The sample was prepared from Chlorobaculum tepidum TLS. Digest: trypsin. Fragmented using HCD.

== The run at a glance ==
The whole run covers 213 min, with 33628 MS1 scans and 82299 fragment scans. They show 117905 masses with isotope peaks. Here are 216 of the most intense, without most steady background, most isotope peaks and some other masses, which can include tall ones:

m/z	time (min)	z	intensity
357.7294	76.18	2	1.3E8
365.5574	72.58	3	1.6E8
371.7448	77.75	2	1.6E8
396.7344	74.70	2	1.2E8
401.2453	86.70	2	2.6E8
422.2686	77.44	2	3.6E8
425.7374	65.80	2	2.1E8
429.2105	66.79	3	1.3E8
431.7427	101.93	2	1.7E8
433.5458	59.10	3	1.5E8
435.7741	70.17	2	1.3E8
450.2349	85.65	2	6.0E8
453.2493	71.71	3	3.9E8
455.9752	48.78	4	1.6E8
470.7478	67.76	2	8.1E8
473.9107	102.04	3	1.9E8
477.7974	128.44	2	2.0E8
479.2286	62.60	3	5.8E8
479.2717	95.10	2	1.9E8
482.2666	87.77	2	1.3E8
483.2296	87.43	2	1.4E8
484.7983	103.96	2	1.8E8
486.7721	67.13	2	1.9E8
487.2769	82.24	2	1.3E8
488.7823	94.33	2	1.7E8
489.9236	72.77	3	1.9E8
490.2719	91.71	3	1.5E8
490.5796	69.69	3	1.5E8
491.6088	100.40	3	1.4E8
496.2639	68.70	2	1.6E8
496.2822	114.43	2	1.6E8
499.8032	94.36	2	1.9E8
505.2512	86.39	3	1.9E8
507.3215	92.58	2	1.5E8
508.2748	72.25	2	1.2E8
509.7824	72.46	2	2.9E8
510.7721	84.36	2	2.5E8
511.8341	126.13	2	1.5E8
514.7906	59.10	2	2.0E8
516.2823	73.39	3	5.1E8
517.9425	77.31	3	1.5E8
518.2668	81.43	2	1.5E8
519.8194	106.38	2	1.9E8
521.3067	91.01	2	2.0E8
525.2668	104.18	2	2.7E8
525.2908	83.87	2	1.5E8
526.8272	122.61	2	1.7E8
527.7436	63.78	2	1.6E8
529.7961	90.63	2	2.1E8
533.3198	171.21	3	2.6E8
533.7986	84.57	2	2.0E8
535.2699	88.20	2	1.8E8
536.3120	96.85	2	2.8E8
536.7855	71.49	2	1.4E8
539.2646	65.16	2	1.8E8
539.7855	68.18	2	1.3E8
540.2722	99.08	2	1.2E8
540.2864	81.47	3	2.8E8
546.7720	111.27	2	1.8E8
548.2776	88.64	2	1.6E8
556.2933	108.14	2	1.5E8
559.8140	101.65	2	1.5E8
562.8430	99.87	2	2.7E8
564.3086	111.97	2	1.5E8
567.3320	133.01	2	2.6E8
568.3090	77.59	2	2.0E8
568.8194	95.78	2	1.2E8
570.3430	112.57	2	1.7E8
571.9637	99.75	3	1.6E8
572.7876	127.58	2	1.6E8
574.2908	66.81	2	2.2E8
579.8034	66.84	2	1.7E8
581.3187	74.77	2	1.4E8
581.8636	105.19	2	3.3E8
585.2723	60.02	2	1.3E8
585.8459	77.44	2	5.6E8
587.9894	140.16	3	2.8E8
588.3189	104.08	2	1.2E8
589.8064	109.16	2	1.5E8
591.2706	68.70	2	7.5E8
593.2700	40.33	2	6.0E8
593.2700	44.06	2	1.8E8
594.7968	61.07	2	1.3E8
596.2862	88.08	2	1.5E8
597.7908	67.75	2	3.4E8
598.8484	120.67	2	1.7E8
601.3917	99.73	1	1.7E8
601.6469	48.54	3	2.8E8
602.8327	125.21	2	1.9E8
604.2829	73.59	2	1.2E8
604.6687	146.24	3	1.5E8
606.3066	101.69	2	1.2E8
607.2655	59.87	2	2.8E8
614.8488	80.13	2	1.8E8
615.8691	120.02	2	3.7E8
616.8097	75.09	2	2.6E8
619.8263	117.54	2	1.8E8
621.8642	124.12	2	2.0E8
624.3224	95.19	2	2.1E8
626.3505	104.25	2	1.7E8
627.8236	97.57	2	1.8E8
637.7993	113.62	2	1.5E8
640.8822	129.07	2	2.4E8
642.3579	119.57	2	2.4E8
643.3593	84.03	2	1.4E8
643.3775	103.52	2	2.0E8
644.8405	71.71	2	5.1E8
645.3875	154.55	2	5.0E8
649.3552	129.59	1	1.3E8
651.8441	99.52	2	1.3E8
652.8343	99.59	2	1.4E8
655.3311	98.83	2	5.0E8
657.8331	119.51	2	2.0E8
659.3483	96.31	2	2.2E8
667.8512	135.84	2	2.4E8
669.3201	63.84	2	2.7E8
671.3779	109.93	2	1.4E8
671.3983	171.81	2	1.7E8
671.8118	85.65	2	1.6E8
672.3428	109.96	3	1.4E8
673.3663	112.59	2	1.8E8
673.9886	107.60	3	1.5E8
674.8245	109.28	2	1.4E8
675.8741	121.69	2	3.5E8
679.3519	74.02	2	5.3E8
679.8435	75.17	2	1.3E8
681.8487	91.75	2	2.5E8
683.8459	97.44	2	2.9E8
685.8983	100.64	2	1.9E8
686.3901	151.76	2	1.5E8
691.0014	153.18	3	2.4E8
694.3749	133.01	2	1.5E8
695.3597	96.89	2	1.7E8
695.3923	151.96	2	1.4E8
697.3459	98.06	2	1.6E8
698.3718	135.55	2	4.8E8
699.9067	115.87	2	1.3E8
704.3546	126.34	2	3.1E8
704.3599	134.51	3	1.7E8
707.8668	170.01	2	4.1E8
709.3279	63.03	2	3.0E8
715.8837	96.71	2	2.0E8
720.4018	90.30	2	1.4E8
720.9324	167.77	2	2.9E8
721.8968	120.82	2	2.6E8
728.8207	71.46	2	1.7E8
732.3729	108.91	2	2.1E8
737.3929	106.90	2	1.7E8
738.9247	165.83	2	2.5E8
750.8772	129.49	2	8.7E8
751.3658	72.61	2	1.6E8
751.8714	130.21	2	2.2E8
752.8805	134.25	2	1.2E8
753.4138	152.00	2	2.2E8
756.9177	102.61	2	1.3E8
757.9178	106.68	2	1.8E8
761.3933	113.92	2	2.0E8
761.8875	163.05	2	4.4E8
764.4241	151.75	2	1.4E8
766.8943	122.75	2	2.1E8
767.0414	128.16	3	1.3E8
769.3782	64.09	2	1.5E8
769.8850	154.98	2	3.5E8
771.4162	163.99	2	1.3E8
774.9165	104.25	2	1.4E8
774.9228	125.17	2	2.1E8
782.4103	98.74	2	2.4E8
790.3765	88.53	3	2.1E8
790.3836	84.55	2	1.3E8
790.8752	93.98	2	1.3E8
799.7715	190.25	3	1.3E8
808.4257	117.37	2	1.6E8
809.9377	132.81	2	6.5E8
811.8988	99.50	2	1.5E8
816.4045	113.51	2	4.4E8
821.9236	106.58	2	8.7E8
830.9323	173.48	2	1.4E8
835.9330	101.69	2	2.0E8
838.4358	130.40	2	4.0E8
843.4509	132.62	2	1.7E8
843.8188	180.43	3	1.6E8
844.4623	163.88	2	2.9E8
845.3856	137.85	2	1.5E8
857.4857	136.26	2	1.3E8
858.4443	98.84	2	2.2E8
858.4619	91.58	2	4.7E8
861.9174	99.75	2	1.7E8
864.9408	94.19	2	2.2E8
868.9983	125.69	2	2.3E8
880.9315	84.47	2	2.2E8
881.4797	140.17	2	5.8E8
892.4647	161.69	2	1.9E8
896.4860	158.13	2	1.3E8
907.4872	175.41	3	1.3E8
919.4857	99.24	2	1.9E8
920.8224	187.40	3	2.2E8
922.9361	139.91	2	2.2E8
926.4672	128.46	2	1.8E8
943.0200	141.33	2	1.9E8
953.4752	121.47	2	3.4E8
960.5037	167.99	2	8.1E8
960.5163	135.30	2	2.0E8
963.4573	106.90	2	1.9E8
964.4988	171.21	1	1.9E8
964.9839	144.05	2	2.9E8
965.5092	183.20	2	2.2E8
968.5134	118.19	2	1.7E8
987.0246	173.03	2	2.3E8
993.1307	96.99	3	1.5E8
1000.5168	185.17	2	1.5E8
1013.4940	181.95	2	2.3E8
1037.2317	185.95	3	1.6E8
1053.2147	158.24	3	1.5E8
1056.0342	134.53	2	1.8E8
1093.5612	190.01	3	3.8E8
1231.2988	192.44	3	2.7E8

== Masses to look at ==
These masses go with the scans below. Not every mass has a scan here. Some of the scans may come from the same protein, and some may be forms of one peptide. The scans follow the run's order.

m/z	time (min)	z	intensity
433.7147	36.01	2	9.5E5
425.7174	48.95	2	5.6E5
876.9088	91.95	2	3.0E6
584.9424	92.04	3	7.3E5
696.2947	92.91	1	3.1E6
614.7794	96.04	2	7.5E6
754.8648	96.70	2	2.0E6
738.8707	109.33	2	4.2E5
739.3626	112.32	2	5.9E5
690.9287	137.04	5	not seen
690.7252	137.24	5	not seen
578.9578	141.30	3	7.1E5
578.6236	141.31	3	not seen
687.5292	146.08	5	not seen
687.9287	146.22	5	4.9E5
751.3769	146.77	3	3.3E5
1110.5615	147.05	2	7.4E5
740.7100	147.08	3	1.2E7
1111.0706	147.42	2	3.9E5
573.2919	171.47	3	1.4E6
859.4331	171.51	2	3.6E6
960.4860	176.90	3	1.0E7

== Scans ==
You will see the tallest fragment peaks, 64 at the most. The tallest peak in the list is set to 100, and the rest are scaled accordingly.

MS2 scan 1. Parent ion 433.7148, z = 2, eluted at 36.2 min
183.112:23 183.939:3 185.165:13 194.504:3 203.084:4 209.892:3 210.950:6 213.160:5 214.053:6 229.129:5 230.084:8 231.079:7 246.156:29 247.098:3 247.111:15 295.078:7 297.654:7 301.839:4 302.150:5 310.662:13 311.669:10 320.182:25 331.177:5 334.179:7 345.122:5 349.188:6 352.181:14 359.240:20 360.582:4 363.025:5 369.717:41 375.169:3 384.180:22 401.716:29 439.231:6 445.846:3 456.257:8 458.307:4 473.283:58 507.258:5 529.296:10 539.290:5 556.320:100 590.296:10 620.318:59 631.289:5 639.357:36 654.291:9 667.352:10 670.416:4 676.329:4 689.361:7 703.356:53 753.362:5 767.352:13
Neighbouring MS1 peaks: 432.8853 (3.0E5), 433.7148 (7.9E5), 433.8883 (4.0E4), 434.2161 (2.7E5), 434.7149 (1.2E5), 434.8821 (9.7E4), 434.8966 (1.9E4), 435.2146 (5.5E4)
Peptide: VM[Oxidation]M[Oxidation]NIAR
Certainty: almost certain
Protein: Beta-ketoacyl-[acyl-carrier-protein] synthase III (fabH, Q8KAP2)
Peak labels: 183.112: b2-CH4SO; 229.129: y2-NH3; 246.156: y2; 247.111: b2; 302.150: y5-NH3(2+); 310.662: y5(2+); 352.181: y6-CH4SO(2+); 359.240: y3; 375.169: internal M[Oxidation]NI; 384.180: y6(2+); 401.716: precursor-CH4SO(2+); 456.257: y4-NH3; 473.283: y4; 556.320: y5-CH4SO; 620.318: y5; 703.356: y6-CH4SO; 767.352: y6

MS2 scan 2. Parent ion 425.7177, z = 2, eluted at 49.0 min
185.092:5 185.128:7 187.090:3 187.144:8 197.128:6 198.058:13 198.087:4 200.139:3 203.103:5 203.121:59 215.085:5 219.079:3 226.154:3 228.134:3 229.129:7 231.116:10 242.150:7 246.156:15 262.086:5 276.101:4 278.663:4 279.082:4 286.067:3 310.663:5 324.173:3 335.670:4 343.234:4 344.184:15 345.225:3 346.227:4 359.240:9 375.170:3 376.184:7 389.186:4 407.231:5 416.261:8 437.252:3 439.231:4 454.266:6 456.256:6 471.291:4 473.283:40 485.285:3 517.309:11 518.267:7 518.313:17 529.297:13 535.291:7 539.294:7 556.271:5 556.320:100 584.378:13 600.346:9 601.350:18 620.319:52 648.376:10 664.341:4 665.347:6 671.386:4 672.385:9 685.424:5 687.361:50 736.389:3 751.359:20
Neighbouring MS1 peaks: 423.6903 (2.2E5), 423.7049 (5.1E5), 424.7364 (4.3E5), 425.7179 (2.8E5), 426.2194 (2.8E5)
Compared with scan 1, this peptide measures about 15.99 Da lighter. The peaks in common include scan 1's y2, y3, y4, y5 and y5(2+). Shifted by that mass, divided by the ion's charge: that scan's b2 to 231.116, y6 to 751.359, y6(2+) to 376.184.
Peptide: VMM[Oxidation]NIAR
Certainty: almost certain
Protein: Beta-ketoacyl-[acyl-carrier-protein] synthase III (fabH, Q8KAP2)
Peak labels: 203.121: a2; 229.129: y2-NH3; 231.116: b2; 246.156: y2; 278.663: y5-CH4SO(2+); 310.663: y5(2+); 344.184: y6-CH4SO(2+); 359.240: y3; 375.170: internal M[Oxidation]NI; 376.184: y6(2+); 456.256: y4-NH3; 473.283: y4; 556.320: y5-CH4SO; 620.319: y5; 687.361: y6-CH4SO; 751.359: y6
Probable co-eluting peptide: LAM[Oxidation]TAAVR, 2+, precursor 424.74. Ions: 185.128: b2; 345.225: y3; 416.261: y4; 517.309: y5; 664.341: y6

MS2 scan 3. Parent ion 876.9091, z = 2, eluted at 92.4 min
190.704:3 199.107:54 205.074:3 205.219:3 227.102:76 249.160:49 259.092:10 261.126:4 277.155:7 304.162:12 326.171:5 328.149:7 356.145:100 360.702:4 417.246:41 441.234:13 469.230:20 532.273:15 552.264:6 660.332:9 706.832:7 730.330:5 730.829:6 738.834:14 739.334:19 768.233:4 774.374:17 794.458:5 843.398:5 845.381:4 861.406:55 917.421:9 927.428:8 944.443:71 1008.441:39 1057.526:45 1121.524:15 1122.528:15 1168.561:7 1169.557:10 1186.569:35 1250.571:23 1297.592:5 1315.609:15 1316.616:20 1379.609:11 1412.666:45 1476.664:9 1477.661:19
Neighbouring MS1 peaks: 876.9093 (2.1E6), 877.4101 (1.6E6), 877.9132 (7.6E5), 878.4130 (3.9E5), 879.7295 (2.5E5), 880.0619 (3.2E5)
Peptide: YLPEEIM[Oxidation]SNQDLER
Certainty: almost certain
Protein: Beta-ketoacyl-[acyl-carrier-protein] synthase III (fabH, Q8KAP2)
Peak labels: 249.160: a2; 277.155: b2; 304.162: y2; 356.145: internal PEE; 417.246: y3; 469.230: internal LPEE; 532.273: y4; 552.264: y9-H2O(2+); 660.332: y5; 706.832: y12-CH4SO(2+); 738.834: y12(2+); 739.334: y12(2+) 13C; 774.374: y6; 843.398: y7-H2O; 861.406: y7; 944.443: y8-CH4SO; 1008.441: y8; 1057.526: y9-CH4SO; 1121.524: y9; 1122.528: y9 13C; 1186.569: y10-CH4SO; 1250.571: y10; 1315.609: y11-CH4SO; 1316.616: y11-CH4SO 13C; 1379.609: y11; 1412.666: y12-CH4SO; 1476.664: y12

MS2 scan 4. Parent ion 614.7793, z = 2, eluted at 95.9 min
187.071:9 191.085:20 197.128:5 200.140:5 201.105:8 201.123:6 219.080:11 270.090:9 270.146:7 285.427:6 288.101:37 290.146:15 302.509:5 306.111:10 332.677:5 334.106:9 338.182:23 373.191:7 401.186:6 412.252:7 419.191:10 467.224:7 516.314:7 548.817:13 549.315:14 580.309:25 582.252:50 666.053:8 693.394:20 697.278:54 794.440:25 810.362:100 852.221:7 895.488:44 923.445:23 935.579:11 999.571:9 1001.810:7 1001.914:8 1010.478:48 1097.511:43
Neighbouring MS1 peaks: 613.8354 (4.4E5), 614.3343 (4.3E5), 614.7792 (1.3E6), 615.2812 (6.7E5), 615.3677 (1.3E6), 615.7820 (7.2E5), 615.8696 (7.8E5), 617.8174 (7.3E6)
Peptide: MSSILDYEDR
Certainty: almost certain
Protein: Beta-ketoacyl-[acyl-carrier-protein] synthase III (fabH, Q8KAP2)
Peak labels: 191.085: a2; 201.123: internal SI; 219.080: b2; 288.101: b3-H2O; 290.146: y2; 306.111: b3; 401.186: b4-H2O; 419.191: b4; 582.252: y4; 697.278: y5; 810.362: b7; 923.445: y7; 1010.478: y8; 1097.511: y9
Probable co-eluting peptide: DAM[Oxidation]TTLLEYR, 2+, precursor 614.80. Ions: 187.071: b2; 334.106: b3; 338.182: y2; 467.224: y3; 580.309: y4; 693.394: y5; 794.440: y6; 895.488: y7

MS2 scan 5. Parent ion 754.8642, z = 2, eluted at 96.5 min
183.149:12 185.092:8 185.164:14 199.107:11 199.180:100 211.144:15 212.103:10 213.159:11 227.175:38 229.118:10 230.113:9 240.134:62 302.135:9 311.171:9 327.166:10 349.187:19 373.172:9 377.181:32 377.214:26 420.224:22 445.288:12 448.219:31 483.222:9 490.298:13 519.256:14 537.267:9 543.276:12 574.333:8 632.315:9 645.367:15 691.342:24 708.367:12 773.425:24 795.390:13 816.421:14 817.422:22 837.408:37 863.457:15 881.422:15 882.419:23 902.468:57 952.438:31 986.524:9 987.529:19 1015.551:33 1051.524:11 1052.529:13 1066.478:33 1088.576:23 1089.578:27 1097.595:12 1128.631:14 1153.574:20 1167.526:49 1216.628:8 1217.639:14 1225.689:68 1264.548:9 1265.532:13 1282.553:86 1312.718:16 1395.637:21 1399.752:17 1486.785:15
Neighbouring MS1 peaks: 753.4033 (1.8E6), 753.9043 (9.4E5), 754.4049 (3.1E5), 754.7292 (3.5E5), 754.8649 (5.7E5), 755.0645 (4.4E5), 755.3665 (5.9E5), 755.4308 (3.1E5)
Peptide: ILDTNDEW[Dioxidation]ITTR
Certainty: highly likely
Protein: Beta-ketoacyl-[acyl-carrier-protein] synthase III (fabH, Q8KAP2)
Peak labels: 199.180: a2; 227.175: b2; 377.214: y3; 490.298: y4; 691.342: y5-NH3; 708.367: y5; 837.408: y6; 952.438: y7; 1066.478: y8; 1167.526: y9; 1264.548: y10-H2O; 1265.532: y10-NH3; 1282.553: y10; 1395.637: y11

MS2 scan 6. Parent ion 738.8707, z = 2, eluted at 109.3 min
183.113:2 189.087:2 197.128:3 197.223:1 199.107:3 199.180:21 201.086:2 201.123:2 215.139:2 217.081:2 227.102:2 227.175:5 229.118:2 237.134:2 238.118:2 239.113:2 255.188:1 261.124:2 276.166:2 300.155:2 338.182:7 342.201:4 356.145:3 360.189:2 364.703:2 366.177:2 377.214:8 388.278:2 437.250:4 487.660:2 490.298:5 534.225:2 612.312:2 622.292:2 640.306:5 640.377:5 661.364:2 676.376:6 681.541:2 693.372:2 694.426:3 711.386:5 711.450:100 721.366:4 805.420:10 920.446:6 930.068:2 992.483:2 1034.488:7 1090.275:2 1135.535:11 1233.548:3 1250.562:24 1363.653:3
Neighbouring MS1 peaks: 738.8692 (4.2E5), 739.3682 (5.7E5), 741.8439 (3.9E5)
Compared with scan 5, the neutral mass is about 31.99 Da lighter. Shared peaks include that scan's b2, y3 and y4. Shifted by that mass: scan 5's y5 to 676.376, y6 to 805.420, y7 to 920.446, y8 to 1034.488, y9 to 1135.535.
Peptide: ILDTNDEWITTR
Certainty: almost certain
Protein: Beta-ketoacyl-[acyl-carrier-protein] synthase III (fabH, Q8KAP2)
Peak labels: 199.180: a2; 227.175: b2; 276.166: y2; 342.201: b3; 360.189: y3-NH3; 377.214: y3; 490.298: y4; 676.376: y5; 805.420: y6; 920.446: y7; 1034.488: y8; 1135.535: y9; 1250.562: y10; 1363.653: y11

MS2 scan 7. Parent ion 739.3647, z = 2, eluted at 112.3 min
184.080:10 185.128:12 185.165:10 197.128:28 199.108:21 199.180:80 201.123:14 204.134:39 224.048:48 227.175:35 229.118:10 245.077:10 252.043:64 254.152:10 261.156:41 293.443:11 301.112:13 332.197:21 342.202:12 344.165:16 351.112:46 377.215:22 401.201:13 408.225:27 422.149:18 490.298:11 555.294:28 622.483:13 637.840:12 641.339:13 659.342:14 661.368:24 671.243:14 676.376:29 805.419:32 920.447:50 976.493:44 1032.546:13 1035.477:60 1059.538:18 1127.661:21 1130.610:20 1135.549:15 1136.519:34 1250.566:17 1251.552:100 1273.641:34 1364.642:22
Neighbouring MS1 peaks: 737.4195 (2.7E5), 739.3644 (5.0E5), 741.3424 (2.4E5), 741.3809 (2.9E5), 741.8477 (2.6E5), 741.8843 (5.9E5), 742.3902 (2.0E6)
Compared with scan 6, this peptide measures about 0.99 Da heavier. Recurring here: that scan's b2, b3, y3, y4, y5, y6 and y7. Shifted by that mass: scan 6's y8 to 1035.477, y9 to 1136.519, y10 to 1251.552, y11 to 1364.642.
Peptide: ILDTN[Deamidated]DEWITTR
Certainty: almost certain
Protein: Beta-ketoacyl-[acyl-carrier-protein] synthase III (fabH, Q8KAP2)
Peak labels: 199.180: a2; 227.175: b2; 342.202: b3; 377.215: y3; 490.298: y4; 676.376: y5; 805.419: y6; 920.447: y7; 1035.477: y8; 1136.519: y9; 1251.552: y10; 1364.642: y11

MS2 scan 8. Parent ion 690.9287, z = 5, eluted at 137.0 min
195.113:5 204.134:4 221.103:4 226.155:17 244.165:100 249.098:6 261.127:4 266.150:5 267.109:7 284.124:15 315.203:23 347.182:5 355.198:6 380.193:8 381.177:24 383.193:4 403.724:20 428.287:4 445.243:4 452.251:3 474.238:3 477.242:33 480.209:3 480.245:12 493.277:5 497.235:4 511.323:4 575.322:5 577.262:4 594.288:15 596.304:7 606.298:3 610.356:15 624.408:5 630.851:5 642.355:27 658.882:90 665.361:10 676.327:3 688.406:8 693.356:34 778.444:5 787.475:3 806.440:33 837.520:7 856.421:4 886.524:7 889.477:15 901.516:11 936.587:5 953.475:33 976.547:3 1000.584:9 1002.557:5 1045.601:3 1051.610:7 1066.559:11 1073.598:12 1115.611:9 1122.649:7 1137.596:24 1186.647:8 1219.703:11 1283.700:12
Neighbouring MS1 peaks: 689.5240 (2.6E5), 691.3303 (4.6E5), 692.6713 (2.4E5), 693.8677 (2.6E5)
Peptide: EHLLMPGGGSLHPASHETVDQHM[Oxidation]HFIQQDGK selected as M+1
Certainty: less likely
Alternatives: EHLLM[Oxidation]PGGGSLHPASHETVDQHMHFIQQDGK selected as M+1 (less likely)
Protein: Beta-ketoacyl-[acyl-carrier-protein] synthase III (fabH, Q8KAP2), if the peptide is right
Peak labels (first sequence): 204.134: y2; 249.098: b2-H2O; 267.109: b2; 380.193: b3; 493.277: b4; 606.298: b5-H2O

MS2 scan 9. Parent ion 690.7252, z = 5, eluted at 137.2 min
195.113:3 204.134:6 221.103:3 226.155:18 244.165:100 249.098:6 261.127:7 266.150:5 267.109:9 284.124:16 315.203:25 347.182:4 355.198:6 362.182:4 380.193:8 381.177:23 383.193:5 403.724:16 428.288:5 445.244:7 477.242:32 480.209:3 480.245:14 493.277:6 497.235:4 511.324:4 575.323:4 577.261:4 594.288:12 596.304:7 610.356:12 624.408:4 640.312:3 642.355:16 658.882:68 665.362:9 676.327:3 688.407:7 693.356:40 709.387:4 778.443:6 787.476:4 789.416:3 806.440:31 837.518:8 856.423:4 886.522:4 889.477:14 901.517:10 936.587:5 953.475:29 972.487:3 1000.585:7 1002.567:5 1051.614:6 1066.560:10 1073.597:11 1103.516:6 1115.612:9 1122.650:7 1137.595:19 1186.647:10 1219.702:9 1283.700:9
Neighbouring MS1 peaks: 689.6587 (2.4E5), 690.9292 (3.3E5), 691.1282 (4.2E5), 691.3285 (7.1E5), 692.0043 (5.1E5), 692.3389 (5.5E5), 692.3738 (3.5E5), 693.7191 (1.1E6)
Peptide: EHLLM[Oxidation]PGGGSLHPASHETVDQHMHFIQQDGK
Certainty: about even
Protein: Beta-ketoacyl-[acyl-carrier-protein] synthase III (fabH, Q8KAP2), if the peptide is right
Peak labels: 204.134: y2; 249.098: b2-H2O; 267.109: b2; 362.182: b3-H2O; 380.193: b3; 493.277: b4; 640.312: b5; 972.487: y8

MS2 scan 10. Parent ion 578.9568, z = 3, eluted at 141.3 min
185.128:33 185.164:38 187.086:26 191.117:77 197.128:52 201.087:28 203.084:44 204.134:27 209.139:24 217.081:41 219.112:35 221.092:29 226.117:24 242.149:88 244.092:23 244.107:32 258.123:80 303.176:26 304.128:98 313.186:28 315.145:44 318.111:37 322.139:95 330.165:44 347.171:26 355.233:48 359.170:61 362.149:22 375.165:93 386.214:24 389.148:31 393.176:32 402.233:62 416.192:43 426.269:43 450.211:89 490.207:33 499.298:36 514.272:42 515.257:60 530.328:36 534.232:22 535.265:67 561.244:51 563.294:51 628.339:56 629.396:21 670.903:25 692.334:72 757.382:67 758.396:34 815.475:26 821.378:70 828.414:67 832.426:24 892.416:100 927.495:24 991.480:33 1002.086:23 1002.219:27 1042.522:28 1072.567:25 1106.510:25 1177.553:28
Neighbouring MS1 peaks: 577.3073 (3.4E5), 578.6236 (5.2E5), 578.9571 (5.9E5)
Peptide: AAVIAMADVAEEIM[Oxidation]QR selected as M+1
Certainty: almost certain
Protein: Beta-ketoacyl-[acyl-carrier-protein] synthase III (fabH, Q8KAP2)
Peak labels: 242.149: b3; 303.176: y2; 318.111: internal MAD; 355.233: b4; 386.214: y3-CH4SO; 389.148: internal AMAD; 426.269: b5; 450.211: y3; 499.298: y4-CH4SO; 563.294: y4; 628.339: y5-CH4SO; 692.334: y5; 757.382: y6-CH4SO; 821.378: y6; 828.414: y7-CH4SO; 892.416: y7; 991.480: y8; 1042.522: b11; 1106.510: y9; 1177.553: y10

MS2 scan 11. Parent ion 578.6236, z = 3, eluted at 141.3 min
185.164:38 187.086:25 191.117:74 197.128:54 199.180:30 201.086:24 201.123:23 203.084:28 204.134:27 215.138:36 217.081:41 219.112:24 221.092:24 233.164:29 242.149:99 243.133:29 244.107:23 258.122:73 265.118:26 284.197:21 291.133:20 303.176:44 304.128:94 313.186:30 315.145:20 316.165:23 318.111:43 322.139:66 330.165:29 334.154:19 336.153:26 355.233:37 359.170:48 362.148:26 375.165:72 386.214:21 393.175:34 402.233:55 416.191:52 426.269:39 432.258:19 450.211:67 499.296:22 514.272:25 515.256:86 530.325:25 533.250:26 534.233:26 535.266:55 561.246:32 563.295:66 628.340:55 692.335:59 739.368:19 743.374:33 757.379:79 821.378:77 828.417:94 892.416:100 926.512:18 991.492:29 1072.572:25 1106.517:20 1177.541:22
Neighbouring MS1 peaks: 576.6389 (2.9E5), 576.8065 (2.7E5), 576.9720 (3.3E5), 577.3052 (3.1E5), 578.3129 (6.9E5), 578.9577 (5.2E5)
Peptide: AAVIAMADVAEEIM[Oxidation]QR
Certainty: almost certain
Protein: Beta-ketoacyl-[acyl-carrier-protein] synthase III (fabH, Q8KAP2)
Peak labels: 242.149: b3; 284.197: internal AVI; 303.176: y2; 316.165: internal IAM; 318.111: internal MAD; 355.233: b4; 386.214: y3-CH4SO; 426.269: b5; 450.211: y3; 499.296: y4-CH4SO; 563.295: y4; 628.340: b7; 692.335: y5; 743.374: b8; 757.379: y6-CH4SO; 821.378: y6; 828.417: y7-CH4SO; 892.416: y7; 991.492: y8; 1106.517: y9; 1177.541: y10

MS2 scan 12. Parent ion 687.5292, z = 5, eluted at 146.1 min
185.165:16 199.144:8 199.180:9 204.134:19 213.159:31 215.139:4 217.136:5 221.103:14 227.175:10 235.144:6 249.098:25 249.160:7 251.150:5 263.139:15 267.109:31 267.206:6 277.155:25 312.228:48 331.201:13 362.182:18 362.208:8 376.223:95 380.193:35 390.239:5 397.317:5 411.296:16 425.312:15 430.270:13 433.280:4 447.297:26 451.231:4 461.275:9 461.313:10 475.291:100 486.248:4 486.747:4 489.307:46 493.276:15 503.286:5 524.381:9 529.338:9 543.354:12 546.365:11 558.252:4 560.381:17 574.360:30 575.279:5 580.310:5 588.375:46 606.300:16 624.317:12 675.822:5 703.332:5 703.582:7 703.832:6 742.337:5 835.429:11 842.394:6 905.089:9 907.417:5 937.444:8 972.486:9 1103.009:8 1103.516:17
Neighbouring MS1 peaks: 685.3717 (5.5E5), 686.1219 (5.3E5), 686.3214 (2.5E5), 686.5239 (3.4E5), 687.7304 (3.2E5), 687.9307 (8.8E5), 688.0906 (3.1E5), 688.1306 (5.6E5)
Peptide: EHLLMPGGGSLHPASHETVDQHMHFIQQDGK
Certainty: highly likely
Protein: Beta-ketoacyl-[acyl-carrier-protein] synthase III (fabH, Q8KAP2)
Peak labels: 204.134: y2; 249.098: b2-H2O; 267.109: b2; 362.182: b3-H2O; 380.193: b3; 486.747: y8(2+); 493.276: b4; 558.252: y5-NH3; 575.279: y5; 606.300: b5-H2O; 624.317: b5; 675.822: y11-H2O(2+); 703.332: y18(3+); 742.337: y12(2+); 842.394: y14(2+); 905.089: y25(3+); 937.444: y26(3+); 972.486: y8; 1103.009: y19(2+); 1103.516: y19(2+) 13C

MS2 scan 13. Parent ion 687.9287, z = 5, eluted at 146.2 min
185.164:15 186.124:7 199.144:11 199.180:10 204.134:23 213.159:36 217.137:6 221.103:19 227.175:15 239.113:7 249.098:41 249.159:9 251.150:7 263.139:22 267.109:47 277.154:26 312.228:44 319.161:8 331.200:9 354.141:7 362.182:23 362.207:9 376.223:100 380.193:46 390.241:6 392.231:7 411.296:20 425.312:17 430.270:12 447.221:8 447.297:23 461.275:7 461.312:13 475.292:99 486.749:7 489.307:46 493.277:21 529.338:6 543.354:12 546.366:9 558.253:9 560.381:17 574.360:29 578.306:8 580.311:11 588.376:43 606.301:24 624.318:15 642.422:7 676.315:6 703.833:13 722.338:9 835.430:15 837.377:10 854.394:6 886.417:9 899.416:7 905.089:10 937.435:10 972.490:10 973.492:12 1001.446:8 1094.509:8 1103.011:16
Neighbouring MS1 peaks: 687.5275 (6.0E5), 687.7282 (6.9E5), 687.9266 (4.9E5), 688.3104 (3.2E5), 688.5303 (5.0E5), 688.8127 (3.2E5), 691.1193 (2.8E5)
Peptide: EHLLMPGGGSLHPASHETVDQHMHFIQQDGK selected as M+2
Certainty: highly likely
Protein: Beta-ketoacyl-[acyl-carrier-protein] synthase III (fabH, Q8KAP2)
Peak labels: 186.124: y2-H2O; 204.134: y2; 239.113: a2; 249.098: b2-H2O; 267.109: b2; 319.161: y3; 354.141: internal SHE; 362.182: b3-H2O; 380.193: b3; 447.221: y4; 486.749: y8(2+); 493.277: b4; 558.253: y5-NH3; 606.301: b5-H2O; 624.318: b5; 676.315: y11-NH3(2+); 835.430: y7; 905.089: y25(3+); 937.435: y26(3+); 972.490: y8; 973.492: y8 13C; 1103.011: y19(2+)

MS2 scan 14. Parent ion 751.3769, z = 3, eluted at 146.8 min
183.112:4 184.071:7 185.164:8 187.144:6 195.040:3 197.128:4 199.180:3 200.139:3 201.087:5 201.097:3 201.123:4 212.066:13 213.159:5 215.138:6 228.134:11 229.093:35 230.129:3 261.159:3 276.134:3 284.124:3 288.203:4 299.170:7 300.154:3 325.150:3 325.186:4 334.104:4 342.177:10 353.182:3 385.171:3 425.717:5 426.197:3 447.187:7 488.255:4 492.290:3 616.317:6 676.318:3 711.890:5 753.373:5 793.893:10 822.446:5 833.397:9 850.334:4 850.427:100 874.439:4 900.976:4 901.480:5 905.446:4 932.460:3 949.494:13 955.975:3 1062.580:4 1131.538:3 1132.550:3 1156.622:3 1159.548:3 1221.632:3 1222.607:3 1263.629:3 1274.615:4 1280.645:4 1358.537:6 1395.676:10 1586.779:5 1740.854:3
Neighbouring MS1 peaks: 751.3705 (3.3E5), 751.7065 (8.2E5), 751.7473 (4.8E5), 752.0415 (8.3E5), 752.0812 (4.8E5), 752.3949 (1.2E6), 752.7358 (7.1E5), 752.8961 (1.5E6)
Peptide: NNLTAETIDW[Dioxidation]LVPHQANQR
Certainty: highly likely
Protein: Beta-ketoacyl-[acyl-carrier-protein] synthase III (fabH, Q8KAP2)
Peak labels: 185.164: internal LV-CO; 187.144: internal LT-CO; 197.128: internal VP; 200.139: internal NL-CO; 201.087: internal AE; 201.097: a2; 212.066: b2-NH3; 213.159: internal LV; 215.138: internal LT; 228.134: internal NL; 229.093: b2; 325.150: b3-NH3; 334.104: internal DW[Dioxidation]; 342.177: b3; 425.717: y7(2+); 426.197: b4-NH3; 447.187: internal IDW[Dioxidation]; 488.255: y4; 616.317: y5; 676.318: internal PHQANQ; 753.373: y6; 833.397: y7-NH3; 850.427: y7; 905.446: y15(2+); 932.460: y8-NH3; 949.494: y8; 955.975: y16(2+); 1062.580: y9; 1263.629: y10-NH3; 1280.645: y10; 1395.676: y11

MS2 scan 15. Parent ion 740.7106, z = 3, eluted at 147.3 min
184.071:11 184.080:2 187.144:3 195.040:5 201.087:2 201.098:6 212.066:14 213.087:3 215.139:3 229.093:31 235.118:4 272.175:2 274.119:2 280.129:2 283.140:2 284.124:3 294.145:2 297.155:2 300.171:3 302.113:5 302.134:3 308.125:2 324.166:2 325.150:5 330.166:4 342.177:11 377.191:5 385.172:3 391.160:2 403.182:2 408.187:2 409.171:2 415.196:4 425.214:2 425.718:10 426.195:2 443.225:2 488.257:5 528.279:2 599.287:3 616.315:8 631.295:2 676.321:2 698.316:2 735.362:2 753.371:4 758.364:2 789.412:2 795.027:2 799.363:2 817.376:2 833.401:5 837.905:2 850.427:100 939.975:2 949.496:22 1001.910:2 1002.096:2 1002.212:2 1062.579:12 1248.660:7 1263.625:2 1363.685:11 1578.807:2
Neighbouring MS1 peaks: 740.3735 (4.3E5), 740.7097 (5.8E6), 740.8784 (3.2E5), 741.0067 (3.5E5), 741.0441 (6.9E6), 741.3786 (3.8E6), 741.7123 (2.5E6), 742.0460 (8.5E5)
Relative to scan 14, this peptide measures about 32.00 Da lighter. Recurring here: that scan's b3, y4, y5, y6, y7, y7(2+), y8 and y9. Shifted by that mass, divided by the ion's charge: that scan's y10 to 1248.660, y11 to 1363.685, y16(2+) to 939.975.
Peptide: NNLTAETIDWLVPHQANQR
Certainty: almost certain
Protein: Beta-ketoacyl-[acyl-carrier-protein] synthase III (fabH, Q8KAP2)
Peak labels: 187.144: internal LT-CO; 201.087: internal AE; 201.098: a2; 212.066: b2-NH3; 215.139: internal LT; 229.093: b2; 235.118: internal PH; 272.175: internal WL-CO; 274.119: internal DW-CO; 284.124: internal TAE-H2O; 300.171: internal WL; 302.113: internal DW; 302.134: internal TAE; 324.166: b3-H2O; 325.150: b3-NH3; 330.166: internal TID; 342.177: b3; 377.191: y6(2+); 403.182: internal TAET; 415.196: internal IDW; 425.214: b4-H2O; 425.718: y7(2+); 426.195: b4-NH3; 443.225: b4; 488.257: y4; 528.279: internal IDWL; 599.287: y5-NH3; 616.315: y5; 753.371: y6; 789.412: y13(2+); 833.401: y7-NH3; 850.427: y7; 939.975: y16(2+); 949.496: y8; 1062.579: y9; 1248.660: y10; 1363.685: y11

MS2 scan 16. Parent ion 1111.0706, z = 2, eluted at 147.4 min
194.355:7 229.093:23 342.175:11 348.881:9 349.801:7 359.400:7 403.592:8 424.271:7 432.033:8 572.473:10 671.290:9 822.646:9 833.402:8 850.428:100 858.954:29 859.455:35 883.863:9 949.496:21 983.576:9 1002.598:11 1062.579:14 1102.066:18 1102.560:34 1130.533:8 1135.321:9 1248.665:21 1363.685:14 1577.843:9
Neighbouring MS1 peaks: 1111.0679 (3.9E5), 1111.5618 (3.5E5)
Peptide: NNLTAETIDWLVPHQANQR selected as M+1
Certainty: highly likely
Protein: Beta-ketoacyl-[acyl-carrier-protein] synthase III (fabH, Q8KAP2)
Peak labels: 229.093: b2; 342.175: b3; 833.402: y7-NH3; 850.428: y7; 949.496: y8; 1062.579: y9; 1248.665: y10; 1363.685: y11

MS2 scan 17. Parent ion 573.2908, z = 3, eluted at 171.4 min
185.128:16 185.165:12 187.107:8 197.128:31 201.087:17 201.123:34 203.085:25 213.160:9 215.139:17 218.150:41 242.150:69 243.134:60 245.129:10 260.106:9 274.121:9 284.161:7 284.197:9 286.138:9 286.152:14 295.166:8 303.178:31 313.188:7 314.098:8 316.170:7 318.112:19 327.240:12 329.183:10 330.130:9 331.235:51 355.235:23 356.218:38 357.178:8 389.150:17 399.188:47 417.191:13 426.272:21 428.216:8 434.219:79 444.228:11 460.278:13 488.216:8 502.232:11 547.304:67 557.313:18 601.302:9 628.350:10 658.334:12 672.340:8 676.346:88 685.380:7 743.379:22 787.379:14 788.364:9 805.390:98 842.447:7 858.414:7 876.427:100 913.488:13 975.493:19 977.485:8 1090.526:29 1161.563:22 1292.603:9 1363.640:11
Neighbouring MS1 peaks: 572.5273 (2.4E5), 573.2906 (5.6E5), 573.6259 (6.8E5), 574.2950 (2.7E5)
Relative to scan 11, this peptide measures about 16.00 Da lighter. The peaks in common include scan 11's b3, b4, b5, b7, b8 and y2. Moved by the same mass: scan 11's y3 to 434.219, y4 to 547.304, y5 to 676.346, y6 to 805.390, y7 to 876.427.
Peptide: AAVIAMADVAEEIMQR
Certainty: almost certain
Protein: Beta-ketoacyl-[acyl-carrier-protein] synthase III (fabH, Q8KAP2)
Peak labels: 185.128: internal IA; 185.165: internal VI-CO; 201.087: internal AE; 203.085: internal AM; 213.160: internal VI; 215.139: internal EI-CO; 242.150: b3; 243.134: internal EI; 260.106: internal MQ; 274.121: internal AMA; 284.197: internal AVI; 286.152: y2-NH3; 303.178: y2; 316.170: internal IAM; 318.112: internal MAD; 327.240: a4; 330.130: internal AEE; 355.235: b4; 357.178: internal ADVA; 389.150: internal AMAD; 417.191: y3-NH3; 426.272: b5; 434.219: y3; 502.232: internal EIMQ; 547.304: y4; 557.313: b6; 628.350: b7; 658.334: y5-H2O; 676.346: y5; 743.379: b8; 787.379: y6-H2O; 788.364: y6-NH3; 805.390: y6; 842.447: b9; 858.414: y7-H2O; 876.427: y7; 913.488: b10; 975.493: y8; 1090.526: y9; 1161.563: y10; 1292.603: y11; 1363.640: y12

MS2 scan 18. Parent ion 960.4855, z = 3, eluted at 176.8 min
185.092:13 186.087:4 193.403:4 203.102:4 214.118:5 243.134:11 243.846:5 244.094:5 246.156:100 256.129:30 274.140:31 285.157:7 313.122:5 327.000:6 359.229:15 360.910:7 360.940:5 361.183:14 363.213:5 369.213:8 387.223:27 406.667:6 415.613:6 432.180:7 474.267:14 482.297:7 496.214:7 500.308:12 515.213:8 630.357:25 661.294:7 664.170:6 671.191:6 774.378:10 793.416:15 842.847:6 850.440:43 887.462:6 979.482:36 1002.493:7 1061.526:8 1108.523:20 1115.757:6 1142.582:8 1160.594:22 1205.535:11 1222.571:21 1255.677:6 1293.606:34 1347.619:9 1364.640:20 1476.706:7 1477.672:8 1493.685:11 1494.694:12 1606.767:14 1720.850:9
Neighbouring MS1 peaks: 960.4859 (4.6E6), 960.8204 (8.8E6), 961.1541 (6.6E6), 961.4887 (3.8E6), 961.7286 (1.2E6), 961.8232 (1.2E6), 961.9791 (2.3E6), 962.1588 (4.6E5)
Peptide: TTAILFGDGAGGVILEAANEEGYGVLDAR
Certainty: almost certain
Protein: Beta-ketoacyl-[acyl-carrier-protein] synthase III (fabH, Q8KAP2)
Peak labels: 185.092: b2-H2O; 186.087: internal AN; 203.102: b2; 214.118: internal GGV; 243.134: internal LE; 244.094: internal NE; 246.156: y2; 256.129: b3-H2O; 274.140: b3; 285.157: internal AGGV; 359.229: a4; 361.183: y3; 369.213: b4-H2O; 387.223: b4; 474.267: y4; 482.297: b5-H2O; 500.308: b5; 630.357: y6; 793.416: y7; 850.440: y8; 979.482: y9; 1061.526: b12; 1108.523: y10; 1142.582: b13-H2O; 1160.594: b13; 1205.535: y11-NH3; 1222.571: y11; 1255.677: b14-H2O; 1293.606: y12; 1347.619: y13-NH3; 1364.640: y13; 1493.685: y14; 1494.694: y14 13C; 1606.767: y15

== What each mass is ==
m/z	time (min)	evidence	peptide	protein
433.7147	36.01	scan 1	VM[Oxidation]M[Oxidation]NIAR	fabH
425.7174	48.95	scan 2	VMM[Oxidation]NIAR	fabH
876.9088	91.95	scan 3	YLPEEIM[Oxidation]SNQDLER	fabH
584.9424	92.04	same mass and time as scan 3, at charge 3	YLPEEIM[Oxidation]SNQDLER	fabH
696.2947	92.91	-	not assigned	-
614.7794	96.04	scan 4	MSSILDYEDR	fabH
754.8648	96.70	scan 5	ILDTNDEW[Dioxidation]ITTR	fabH
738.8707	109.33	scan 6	ILDTNDEWITTR	fabH
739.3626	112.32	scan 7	ILDTN[Deamidated]DEWITTR	fabH
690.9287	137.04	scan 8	EHLLMPGGGSLHPASHETVDQHM[Oxidation]HFIQQDGK selected as M+1 (only a guess)	fabH, if the peptide is right
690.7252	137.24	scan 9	EHLLM[Oxidation]PGGGSLHPASHETVDQHMHFIQQDGK (uncertain)	fabH, if the peptide is right
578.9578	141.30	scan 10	AAVIAMADVAEEIM[Oxidation]QR selected as M+1	fabH
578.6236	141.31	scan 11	AAVIAMADVAEEIM[Oxidation]QR	fabH
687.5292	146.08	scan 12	EHLLMPGGGSLHPASHETVDQHMHFIQQDGK	fabH
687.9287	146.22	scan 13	EHLLMPGGGSLHPASHETVDQHMHFIQQDGK selected as M+2	fabH
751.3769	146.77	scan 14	NNLTAETIDW[Dioxidation]LVPHQANQR	fabH
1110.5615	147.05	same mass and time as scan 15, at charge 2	NNLTAETIDWLVPHQANQR	fabH
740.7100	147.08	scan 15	NNLTAETIDWLVPHQANQR	fabH
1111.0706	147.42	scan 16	NNLTAETIDWLVPHQANQR selected as M+1	fabH
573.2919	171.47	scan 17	AAVIAMADVAEEIMQR	fabH
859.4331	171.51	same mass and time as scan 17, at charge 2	AAVIAMADVAEEIMQR	fabH
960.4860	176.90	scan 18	TTAILFGDGAGGVILEAANEEGYGVLDAR	fabH

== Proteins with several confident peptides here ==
- Scans 1, 2, 3, 4, 5, 6, 7, 10, 11, 12, 13, 14, 15, 16, 17 and 18: 8 peptides of Beta-ketoacyl-[acyl-carrier-protein] synthase III (fabH, Q8KAP2). These scans cover residues 11-36, 143-181, 191-221, 226-260 and 276-282 of its 329 residues. Scans 8 and 9 may belong here too.